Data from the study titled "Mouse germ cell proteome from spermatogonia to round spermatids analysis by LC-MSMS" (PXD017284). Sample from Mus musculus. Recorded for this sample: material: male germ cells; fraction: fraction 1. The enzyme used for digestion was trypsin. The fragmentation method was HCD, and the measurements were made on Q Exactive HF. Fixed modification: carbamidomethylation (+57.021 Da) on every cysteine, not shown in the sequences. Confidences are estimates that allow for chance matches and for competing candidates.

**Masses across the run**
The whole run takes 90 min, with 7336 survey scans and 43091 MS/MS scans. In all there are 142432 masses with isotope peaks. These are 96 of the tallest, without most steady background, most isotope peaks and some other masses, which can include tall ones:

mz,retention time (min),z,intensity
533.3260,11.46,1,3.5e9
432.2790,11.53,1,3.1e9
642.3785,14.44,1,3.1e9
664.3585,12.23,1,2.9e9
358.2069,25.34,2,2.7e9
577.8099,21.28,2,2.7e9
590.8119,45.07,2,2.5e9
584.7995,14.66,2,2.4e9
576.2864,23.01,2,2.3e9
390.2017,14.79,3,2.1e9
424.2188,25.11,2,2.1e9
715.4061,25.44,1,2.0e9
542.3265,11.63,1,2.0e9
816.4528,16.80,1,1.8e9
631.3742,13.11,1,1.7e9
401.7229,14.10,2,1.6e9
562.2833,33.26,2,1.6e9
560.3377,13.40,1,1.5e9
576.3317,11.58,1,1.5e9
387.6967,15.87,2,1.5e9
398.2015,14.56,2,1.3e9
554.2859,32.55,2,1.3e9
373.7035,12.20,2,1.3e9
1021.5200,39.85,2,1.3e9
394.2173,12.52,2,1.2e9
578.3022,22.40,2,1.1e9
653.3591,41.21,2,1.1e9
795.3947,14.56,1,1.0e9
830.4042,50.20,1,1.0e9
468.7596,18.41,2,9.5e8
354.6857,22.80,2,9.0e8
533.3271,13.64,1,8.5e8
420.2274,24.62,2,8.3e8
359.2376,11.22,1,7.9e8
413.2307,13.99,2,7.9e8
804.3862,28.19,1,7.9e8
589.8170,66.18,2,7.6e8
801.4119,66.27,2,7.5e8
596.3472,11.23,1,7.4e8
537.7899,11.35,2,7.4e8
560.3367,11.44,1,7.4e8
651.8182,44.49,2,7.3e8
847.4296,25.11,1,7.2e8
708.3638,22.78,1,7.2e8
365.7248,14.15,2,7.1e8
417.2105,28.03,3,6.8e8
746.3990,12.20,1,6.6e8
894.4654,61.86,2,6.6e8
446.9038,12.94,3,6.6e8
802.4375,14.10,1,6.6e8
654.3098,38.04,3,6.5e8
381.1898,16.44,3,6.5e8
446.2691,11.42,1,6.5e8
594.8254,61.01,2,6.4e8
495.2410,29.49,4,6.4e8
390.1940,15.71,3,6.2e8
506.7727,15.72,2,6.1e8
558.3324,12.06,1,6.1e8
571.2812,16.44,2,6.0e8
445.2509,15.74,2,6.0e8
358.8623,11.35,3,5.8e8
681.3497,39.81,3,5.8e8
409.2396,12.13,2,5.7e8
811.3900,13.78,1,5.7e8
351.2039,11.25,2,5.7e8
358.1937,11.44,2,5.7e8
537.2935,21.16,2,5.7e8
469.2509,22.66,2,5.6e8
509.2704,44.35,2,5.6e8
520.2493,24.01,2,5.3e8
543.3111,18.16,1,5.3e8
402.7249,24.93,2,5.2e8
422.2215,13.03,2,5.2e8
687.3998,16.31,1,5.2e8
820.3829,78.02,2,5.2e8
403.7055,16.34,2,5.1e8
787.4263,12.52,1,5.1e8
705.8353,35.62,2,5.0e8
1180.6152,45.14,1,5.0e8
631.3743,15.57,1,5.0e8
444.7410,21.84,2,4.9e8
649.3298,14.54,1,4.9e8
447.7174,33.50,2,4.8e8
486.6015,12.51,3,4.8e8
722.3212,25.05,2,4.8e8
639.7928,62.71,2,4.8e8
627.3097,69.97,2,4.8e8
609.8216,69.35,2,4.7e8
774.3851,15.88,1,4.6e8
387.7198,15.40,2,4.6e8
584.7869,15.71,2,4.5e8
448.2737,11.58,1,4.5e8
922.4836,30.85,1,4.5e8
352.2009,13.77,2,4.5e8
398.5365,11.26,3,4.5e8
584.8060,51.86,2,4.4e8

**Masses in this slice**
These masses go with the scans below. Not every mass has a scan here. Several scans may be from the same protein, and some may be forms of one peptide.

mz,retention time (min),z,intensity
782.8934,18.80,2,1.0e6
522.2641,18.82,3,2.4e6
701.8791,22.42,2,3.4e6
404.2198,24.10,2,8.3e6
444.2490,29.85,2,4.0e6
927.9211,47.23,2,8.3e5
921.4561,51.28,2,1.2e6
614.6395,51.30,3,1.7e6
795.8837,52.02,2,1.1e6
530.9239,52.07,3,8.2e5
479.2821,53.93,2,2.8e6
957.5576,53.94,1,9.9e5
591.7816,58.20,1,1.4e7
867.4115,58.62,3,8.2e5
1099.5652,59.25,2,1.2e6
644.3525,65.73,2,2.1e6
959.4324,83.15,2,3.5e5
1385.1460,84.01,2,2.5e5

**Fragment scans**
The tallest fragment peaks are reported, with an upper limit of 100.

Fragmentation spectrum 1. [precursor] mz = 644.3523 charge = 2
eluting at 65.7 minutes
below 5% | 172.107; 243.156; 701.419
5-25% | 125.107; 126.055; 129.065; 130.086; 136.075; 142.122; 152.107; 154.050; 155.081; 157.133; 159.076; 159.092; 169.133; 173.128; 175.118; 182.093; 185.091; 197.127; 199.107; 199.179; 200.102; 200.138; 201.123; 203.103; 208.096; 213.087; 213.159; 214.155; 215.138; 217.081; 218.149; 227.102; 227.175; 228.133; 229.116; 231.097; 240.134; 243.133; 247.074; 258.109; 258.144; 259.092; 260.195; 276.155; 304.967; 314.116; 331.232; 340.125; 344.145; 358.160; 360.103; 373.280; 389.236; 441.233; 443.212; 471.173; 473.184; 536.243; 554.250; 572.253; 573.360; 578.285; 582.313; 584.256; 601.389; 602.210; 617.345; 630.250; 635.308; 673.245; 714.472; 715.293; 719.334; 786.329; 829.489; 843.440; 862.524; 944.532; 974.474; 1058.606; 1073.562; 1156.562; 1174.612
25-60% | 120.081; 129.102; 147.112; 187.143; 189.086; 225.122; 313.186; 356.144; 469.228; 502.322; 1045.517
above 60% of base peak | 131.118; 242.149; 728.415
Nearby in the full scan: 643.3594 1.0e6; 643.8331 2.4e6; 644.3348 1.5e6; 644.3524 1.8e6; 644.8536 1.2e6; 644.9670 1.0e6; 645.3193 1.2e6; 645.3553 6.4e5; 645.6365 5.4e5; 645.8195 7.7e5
Best candidate: LTEDDLVLLEK
Confidence: near certain, 99%
Peak assignments:
mz,ion
129.102,y1-H2O
502.322,y4
147.112,y1
187.143,a2
1073.562,y9
130.086,y1-NH3
197.127,b2-H2O
215.138,b2
944.532,y8
829.489,y7
276.155,y2
389.236,y3
258.144,y2-H2O
601.389,y5
1174.612,y10
714.472,y6
Probably co-isolated: LQAMDPEEILK/2 at m/z 643.83, with b2 242.149, y2 260.195, b3 313.186, y3 373.280, y6 728.415, y7 843.440, y9 1045.517

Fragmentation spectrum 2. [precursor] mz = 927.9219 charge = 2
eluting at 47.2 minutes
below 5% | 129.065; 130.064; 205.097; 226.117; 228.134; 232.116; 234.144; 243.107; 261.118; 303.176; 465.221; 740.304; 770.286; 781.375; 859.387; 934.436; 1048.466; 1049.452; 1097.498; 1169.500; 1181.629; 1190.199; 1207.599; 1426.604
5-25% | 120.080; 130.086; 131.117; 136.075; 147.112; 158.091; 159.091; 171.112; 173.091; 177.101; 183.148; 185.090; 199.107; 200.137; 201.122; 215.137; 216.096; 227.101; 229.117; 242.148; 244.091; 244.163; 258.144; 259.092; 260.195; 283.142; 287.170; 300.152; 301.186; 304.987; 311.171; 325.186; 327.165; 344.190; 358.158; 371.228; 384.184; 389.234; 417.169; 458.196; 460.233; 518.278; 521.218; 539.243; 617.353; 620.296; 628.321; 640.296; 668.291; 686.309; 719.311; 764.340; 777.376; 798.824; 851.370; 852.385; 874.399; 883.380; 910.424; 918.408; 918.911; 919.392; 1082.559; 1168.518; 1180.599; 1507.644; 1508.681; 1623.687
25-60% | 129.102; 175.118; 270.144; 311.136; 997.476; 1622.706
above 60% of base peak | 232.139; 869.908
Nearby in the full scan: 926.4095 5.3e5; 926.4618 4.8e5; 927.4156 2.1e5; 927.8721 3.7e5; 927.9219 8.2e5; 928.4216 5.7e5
Best candidate: DGERVEAYQWSVSDGR as its M+1 isotope
Confidence: near certain, 99%
Peak assignments:
mz,ion
232.139,y2
869.908,y15++
1622.706,b14
175.118,y1
136.075,imm(Y)
668.291,b6-H2O
159.091,imm(W)
918.911,prec-NH3++
458.196,b4
918.408,prec-H2O++
686.309,b6
158.091,y1-NH3
417.169,y4-NH3
620.296,y6
300.152,internal VEA
1048.466,b9
934.436,y8
1097.498,y9

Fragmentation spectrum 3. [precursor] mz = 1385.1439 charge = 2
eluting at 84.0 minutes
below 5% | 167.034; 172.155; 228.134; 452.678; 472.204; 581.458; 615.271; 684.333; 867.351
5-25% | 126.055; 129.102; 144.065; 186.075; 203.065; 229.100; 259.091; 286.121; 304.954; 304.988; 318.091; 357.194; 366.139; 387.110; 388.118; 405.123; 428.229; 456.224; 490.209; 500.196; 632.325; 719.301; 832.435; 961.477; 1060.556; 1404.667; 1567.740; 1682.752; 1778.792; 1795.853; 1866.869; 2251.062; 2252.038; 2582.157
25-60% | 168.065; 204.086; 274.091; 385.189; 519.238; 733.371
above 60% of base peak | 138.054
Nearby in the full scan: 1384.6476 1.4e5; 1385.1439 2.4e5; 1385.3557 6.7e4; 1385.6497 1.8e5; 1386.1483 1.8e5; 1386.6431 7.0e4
Best candidate: SDDSLPMGVAIDYTNEVEVTINEEK as its M+1 isotope
Confidence: near certain, 99%
Peak assignments:
mz,ion
733.371,y6
519.238,y4
385.189,internal PMGV
456.224,internal PMGVA
405.123,b4
1866.869,y16
961.477,y8
286.121,internal PMG
1682.752,y14
387.110,b4-H2O
832.435,y7
203.065,b2
318.091,b3
632.325,y5
1404.667,y12
2251.062,y20
1567.740,y13
1060.556,y9
129.102,y1-H2O
500.196,b5-H2O
1795.853,y15
472.204,internal NEVE
228.134,internal GVA

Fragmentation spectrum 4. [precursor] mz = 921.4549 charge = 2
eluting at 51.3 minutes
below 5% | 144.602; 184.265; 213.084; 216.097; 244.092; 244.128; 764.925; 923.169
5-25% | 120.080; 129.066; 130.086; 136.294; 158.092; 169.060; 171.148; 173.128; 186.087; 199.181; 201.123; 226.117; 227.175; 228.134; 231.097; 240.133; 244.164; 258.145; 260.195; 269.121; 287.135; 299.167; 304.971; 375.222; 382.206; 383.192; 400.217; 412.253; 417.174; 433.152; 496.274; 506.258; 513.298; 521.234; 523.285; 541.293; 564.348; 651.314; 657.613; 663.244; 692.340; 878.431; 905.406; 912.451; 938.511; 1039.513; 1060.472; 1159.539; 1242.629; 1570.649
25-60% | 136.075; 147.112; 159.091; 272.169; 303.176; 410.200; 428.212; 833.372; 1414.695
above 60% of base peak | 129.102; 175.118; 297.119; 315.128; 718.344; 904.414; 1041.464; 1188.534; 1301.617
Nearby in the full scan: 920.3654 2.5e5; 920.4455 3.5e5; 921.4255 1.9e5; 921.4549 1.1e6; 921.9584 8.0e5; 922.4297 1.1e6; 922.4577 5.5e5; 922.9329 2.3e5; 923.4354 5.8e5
Best candidate: EGQLILFHADGQTEQR
Confidence: near certain, 99%
Peak assignments:
mz,ion
1301.617,y11
315.128,b3
1041.464,y9
1188.534,y10
904.414,y8
718.344,y6
175.118,y1
297.119,b3-H2O
428.212,b4
303.176,y2
410.200,b4-H2O
833.372,y7
1414.695,y12
521.234,y9++
541.293,b5
120.080,imm(F)
227.175,internal LI
299.167,internal GQL
186.087,internal GQ
912.451,prec-H2O++
513.298,a5
496.274,b9-H2O++
400.217,a4
169.060,b2-H2O
651.314,y11++
523.285,b5-H2O
287.135,a3
231.097,internal TE
158.092,y1-NH3
412.253,internal GQLI
199.181,internal LI-CO
938.511,b8
213.084,internal TE-H2O
244.092,internal ADG

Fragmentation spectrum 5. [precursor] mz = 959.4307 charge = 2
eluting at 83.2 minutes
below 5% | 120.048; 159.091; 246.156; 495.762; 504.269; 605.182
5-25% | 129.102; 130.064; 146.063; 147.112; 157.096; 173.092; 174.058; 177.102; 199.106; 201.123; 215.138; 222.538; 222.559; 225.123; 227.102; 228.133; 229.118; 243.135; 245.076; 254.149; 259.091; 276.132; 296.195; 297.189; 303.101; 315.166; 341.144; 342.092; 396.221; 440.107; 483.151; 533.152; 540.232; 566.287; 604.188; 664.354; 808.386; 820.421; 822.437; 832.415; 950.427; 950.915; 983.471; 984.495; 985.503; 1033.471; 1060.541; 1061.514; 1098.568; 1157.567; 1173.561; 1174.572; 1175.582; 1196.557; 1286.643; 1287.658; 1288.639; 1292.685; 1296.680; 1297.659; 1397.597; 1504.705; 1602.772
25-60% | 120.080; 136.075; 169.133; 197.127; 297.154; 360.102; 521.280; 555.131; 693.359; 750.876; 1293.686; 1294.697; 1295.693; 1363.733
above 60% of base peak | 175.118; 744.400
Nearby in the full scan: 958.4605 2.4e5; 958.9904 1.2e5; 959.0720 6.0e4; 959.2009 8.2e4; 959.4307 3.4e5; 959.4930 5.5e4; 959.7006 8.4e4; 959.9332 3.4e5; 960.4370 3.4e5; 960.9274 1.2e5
Best candidate: no reliable match

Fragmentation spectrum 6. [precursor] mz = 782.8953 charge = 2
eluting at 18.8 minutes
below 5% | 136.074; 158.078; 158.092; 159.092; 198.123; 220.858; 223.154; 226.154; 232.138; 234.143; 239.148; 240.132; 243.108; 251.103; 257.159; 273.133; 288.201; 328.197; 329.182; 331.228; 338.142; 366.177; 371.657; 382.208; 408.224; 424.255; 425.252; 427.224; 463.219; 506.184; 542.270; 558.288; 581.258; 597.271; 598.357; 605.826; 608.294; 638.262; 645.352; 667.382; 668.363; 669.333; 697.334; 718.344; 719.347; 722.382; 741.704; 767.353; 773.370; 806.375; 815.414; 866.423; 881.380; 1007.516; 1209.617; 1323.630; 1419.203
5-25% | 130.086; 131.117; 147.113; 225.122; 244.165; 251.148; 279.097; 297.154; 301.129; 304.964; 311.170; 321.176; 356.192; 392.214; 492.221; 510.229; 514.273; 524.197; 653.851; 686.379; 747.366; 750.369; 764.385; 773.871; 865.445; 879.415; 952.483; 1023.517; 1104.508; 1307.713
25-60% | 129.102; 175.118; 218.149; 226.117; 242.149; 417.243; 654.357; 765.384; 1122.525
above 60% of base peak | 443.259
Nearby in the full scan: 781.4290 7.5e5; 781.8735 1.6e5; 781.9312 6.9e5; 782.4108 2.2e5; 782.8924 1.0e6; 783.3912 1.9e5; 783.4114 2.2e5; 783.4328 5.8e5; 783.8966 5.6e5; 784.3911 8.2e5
Best candidate: LQNWAHEKDPQAK
Confidence: near certain, 99%
Peak assignments:
mz,ion
443.259,y4
129.102,y1-H2O
242.149,b2
1122.525,b9
218.149,y2
147.113,y1
356.192,b3
1023.517,y9
952.483,y8
297.154,internal PQA
130.086,y1-NH3
510.229,internal HEKD
750.369,b6
879.415,b7
1104.508,b9-H2O
686.379,y6
225.122,b2-NH3
514.273,a4
1209.617,y10
542.270,b4
815.414,y7
558.288,y5
328.197,a3
668.363,y6-H2O
159.092,imm(W)
1007.516,b8
338.142,internal AHE
425.252,y4-H2O
1323.630,y11
329.182,y3-NH3

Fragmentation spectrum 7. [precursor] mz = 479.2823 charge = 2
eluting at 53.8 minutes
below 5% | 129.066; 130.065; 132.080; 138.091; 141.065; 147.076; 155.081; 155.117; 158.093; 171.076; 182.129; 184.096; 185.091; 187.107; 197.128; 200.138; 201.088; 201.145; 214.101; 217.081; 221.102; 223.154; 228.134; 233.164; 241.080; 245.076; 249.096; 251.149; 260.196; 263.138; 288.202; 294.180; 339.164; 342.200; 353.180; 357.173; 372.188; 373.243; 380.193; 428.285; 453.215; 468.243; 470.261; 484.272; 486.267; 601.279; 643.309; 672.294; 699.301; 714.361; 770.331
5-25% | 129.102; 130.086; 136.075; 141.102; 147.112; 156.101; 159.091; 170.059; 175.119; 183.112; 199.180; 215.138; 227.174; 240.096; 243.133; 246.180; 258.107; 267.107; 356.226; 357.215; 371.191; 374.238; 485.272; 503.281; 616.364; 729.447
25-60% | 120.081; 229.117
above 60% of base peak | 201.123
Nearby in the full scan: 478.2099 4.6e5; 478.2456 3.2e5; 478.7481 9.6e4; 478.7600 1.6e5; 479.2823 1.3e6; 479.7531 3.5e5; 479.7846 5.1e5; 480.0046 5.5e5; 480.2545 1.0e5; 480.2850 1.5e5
Best candidate: DLLLEQVK
Confidence: near certain, 99%
Peak assignments:
mz,ion
201.123,a2
229.117,b2
616.364,y5
129.102,y1-H2O
729.447,y6
371.191,internal LEQ
147.112,y1
503.281,y4
215.138,internal LE-CO
130.086,y1-NH3
246.180,y2
258.107,internal EQ
199.180,internal LL-CO
243.133,internal LE
356.226,y6-H2O++
485.272,y4-H2O
227.174,internal LL
357.215,y3-NH3
374.238,y3
240.096,internal EQ-H2O
484.272,internal LLEQ
342.200,b3
200.138,internal QV-CO
228.134,internal QV
470.261,internal LEQV
339.164,internal EQV-H2O
353.180,internal LEQ-H2O
357.173,internal EQV

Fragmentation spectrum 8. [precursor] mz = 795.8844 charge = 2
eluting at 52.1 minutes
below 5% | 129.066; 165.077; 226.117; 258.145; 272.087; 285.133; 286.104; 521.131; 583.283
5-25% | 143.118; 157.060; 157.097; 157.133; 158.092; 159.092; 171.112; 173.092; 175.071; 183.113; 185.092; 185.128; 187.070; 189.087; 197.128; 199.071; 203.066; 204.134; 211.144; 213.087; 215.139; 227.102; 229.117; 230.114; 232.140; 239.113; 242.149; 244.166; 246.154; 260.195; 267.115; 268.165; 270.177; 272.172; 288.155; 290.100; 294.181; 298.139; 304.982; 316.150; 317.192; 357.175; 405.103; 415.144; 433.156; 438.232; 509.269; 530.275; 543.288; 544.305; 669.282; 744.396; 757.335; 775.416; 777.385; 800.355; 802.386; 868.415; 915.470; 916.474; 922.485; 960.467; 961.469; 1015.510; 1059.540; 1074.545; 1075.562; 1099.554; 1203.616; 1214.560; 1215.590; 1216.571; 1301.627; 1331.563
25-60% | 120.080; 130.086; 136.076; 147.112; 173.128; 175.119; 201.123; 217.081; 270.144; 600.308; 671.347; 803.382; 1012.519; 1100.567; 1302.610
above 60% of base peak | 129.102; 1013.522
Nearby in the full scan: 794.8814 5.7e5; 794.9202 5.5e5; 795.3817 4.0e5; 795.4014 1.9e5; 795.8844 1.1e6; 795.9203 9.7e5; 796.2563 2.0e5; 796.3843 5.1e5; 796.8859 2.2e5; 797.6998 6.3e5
Best candidate: SESEVHFDVETAIK
Confidence: near certain, 99%
Peak assignments:
mz,ion
129.102,y1-H2O
147.112,y1
130.086,y1-NH3
217.081,b2
120.080,imm(F)
922.485,y8
1059.540,y9
189.087,a2
260.195,y2
199.071,b2-H2O
669.282,b6
433.156,b4
1331.563,b12
415.144,b4-H2O
775.416,y7
530.275,y9++
286.104,b3-H2O

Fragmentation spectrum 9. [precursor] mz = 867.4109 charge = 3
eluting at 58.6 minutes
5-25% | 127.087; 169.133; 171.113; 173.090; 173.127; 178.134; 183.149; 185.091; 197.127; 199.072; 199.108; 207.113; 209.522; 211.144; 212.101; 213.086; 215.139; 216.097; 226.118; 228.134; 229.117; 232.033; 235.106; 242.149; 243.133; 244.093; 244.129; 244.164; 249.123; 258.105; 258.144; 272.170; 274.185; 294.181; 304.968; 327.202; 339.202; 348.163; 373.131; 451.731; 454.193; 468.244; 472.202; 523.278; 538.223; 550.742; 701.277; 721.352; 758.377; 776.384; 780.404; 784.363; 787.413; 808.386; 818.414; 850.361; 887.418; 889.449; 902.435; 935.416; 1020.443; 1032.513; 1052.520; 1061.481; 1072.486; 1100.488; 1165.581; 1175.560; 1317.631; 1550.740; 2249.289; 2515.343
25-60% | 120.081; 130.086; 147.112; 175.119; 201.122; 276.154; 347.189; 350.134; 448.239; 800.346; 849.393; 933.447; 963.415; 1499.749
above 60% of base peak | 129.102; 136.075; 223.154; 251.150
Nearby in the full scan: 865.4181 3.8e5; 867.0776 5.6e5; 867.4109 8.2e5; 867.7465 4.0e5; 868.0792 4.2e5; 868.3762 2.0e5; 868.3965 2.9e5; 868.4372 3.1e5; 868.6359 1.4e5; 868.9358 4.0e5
Best candidate: HLDGDYVYHPLQEVN[Deamidated]GEALTAEK as its M+1 isotope
Confidence: very likely, 90%
Peak assignments:
mz,ion
136.075,imm(Y)
129.102,y1-H2O
251.150,b2
223.154,a2
147.112,y1
347.189,y3
800.346,b7
201.122,internal LD-CO
130.086,y1-NH3
963.415,b8
933.447,y9
448.239,y4
1499.749,y14
276.154,y2
258.144,y2-H2O
1100.488,b9
818.414,y8
229.117,internal LD
468.244,internal PLQE
1032.513,y10
550.742,b9++
197.127,internal LT-H2O
215.139,internal LT
183.149,internal PL-CO
339.202,internal PLQ
935.416,a8
538.223,b5
242.149,internal LQ
348.163,b3-H2O
784.363,b13++
701.277,b6
373.131,internal N[Deamidated]GEA
212.101,b4++
173.090,internal TA
258.105,internal QE
211.144,internal PL
472.202,internal QEVN[Deamidated]

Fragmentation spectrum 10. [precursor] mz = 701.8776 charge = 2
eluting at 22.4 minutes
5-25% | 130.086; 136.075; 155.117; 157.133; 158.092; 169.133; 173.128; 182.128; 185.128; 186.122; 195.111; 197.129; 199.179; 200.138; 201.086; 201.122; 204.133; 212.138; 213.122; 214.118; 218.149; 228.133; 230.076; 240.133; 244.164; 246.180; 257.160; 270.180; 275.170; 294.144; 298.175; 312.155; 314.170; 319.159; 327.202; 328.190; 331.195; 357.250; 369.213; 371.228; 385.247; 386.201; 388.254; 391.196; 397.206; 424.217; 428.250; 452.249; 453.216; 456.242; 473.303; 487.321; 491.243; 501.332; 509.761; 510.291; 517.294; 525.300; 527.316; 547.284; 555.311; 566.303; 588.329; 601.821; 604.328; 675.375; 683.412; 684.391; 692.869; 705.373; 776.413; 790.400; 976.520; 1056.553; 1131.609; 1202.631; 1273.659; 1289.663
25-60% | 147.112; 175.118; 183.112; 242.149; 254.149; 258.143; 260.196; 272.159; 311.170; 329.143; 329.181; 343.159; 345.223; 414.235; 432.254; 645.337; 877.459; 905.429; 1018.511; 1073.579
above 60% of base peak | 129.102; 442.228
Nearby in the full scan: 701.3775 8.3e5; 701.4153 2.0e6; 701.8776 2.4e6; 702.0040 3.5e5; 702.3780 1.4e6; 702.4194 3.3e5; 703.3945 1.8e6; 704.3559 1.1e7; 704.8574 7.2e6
Best candidate: ISALLDDKDKER
Confidence: near certain, 99%
Peak assignments:
mz,ion
905.429,y7
254.149,b3-H2O
1018.511,y8
175.118,y1
272.159,b3
183.112,b2-H2O
645.337,y11++
432.254,y3
790.400,y6
1202.631,y10
675.375,y5
566.303,y9++
201.122,b2
509.761,y8++
601.821,y10++
1131.609,y9
173.128,a2
357.250,a4
385.247,b4
1289.663,y11
692.869,prec-H2O++
158.092,y1-NH3
244.164,a3
547.284,y4
453.216,y7++

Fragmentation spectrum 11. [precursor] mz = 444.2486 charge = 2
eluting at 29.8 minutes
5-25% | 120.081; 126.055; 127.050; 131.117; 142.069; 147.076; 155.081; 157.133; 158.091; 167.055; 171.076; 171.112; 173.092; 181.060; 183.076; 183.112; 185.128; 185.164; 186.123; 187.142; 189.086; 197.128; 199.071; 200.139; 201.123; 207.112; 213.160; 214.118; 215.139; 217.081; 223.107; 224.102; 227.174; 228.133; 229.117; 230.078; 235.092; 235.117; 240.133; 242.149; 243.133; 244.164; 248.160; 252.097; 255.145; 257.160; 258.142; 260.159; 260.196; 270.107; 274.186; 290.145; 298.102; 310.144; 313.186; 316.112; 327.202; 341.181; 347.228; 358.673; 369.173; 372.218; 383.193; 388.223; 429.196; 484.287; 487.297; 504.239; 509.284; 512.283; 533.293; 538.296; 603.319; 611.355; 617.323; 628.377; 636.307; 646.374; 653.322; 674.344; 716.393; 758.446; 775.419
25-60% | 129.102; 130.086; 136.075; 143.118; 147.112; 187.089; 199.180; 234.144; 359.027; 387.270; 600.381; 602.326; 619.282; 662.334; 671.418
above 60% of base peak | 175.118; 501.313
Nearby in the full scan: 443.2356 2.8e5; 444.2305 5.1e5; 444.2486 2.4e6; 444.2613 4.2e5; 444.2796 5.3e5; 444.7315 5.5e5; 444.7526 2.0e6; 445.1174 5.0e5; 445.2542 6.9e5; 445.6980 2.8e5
Best candidate: ESAVNLVR
Confidence: near certain, 99%
Peak assignments:
mz,ion
501.313,y4
175.118,y1
600.381,y5
671.418,y6
387.270,y3
484.287,y4-NH3
199.071,b2-H2O
274.186,y2
257.160,y2-NH3
270.107,b3-H2O
158.091,y1-NH3
758.446,y7
258.142,internal SAV
189.086,a2
240.133,internal SAV-H2O
327.202,internal VNL
217.081,b2
369.173,b4-H2O
Probably co-isolated: LIEADISK/2 at m/z 444.75, with y1 147.112, b2 227.174, y2 234.144, y3 347.228, y5 533.293, y6 662.334, y7 775.419

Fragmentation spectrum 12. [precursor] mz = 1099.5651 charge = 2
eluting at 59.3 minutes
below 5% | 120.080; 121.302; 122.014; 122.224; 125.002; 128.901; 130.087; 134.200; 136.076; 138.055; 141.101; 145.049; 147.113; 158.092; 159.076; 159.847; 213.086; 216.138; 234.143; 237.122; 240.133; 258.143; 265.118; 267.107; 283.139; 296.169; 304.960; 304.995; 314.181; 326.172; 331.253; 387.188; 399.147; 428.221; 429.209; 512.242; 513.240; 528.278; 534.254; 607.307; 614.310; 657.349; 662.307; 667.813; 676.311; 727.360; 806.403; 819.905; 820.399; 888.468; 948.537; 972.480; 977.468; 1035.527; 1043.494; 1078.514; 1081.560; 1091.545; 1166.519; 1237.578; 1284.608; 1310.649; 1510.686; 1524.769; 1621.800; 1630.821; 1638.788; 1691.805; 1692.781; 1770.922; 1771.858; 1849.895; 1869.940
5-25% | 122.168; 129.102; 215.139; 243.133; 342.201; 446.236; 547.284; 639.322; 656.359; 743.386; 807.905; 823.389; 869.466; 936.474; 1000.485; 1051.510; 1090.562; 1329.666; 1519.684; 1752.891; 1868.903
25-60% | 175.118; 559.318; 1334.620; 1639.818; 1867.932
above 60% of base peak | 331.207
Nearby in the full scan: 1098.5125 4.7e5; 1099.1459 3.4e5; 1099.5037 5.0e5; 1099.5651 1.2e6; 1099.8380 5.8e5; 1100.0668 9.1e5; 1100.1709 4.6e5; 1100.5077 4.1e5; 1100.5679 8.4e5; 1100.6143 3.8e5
Best candidate: EIVIEERPSQELTDLN[Deamidated]GVR
Confidence: near certain, 99%
Peak assignments:
mz,ion
331.207,y3
559.318,y5
1639.818,b14
1867.932,b16
175.118,y1
1090.562,prec-H2O++
446.236,y4
1329.666,y12
807.905,y14++
243.133,b2
342.201,b3
215.139,a2
1000.485,y9-NH3
1752.891,b15
869.466,b7
743.386,y13++
429.209,y4-NH3
888.468,y8
158.092,y1-NH3
820.399,b14++
314.181,y3-NH3
528.278,internal IEER
1621.800,b14-H2O
428.221,y4-H2O
1310.649,b11
1524.769,b13
1849.895,b16-H2O
1035.527,b9-H2O
512.242,internal EERP

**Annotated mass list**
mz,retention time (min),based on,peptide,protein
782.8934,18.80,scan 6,LQNWAHEKDPQAK,Vps11
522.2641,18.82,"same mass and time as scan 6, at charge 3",LQNWAHEKDPQAK,Vps11
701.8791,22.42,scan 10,ISALLDDKDKER,Ppp1r12b
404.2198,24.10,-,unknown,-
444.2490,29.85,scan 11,ESAVNLVR,Ppp1r12b
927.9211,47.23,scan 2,DGERVEAYQWSVSDGR as its M+1 isotope,Plaa
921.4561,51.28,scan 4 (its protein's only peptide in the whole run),EGQLILFHADGQTEQR,Nagpa (rests on one peptide)
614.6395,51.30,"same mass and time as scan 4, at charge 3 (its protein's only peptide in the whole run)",EGQLILFHADGQTEQR,Nagpa (rests on one peptide)
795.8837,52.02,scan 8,SESEVHFDVETAIK,Vps11
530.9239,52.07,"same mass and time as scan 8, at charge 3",SESEVHFDVETAIK,Vps11
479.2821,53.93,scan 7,DLLLEQVK,Ppp1r12b
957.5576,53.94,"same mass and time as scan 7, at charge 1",DLLLEQVK,Ppp1r12b
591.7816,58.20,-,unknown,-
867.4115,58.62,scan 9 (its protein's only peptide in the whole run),HLDGDYVYHPLQEVN[Deamidated]GEALTAEK as its M+1 isotope,Nagpa (rests on one peptide)
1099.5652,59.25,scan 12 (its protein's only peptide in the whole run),EIVIEERPSQELTDLN[Deamidated]GVR,Mri1 (rests on one peptide)
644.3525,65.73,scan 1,LTEDDLVLLEK,Plaa
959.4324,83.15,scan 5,unknown,-
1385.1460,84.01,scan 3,SDDSLPMGVAIDYTNEVEVTINEEK as its M+1 isotope,Nup214

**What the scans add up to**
- Scans 1 and 2: 2 peptides of Phospholipase A-2-activating protein (Plaa, P27612). These scans cover residues 358-373 and 568-578 of its 794 residues.
- Scans 4 and 9: 2 peptides of N-acetylglucosamine-1-phosphodiester alpha-N-acetylglucosaminidase (Nagpa, Q8BJ48). These scans cover residues 249-264 and 483-505 of its 517 residues.
- Scans 6 and 8: 2 peptides of Vacuolar protein sorting-associated protein 11 homolog (Vps11, Q91W86). These scans cover residues 478-491 and 631-643 of its 941 residues.
- Scans 7, 10 and 11: 3 peptides of Protein phosphatase 1 regulatory subunit 12B (Ppp1r12b, Q8BG95). These scans cover residues 171-178, 476-487 and 514-521 of its 976 residues.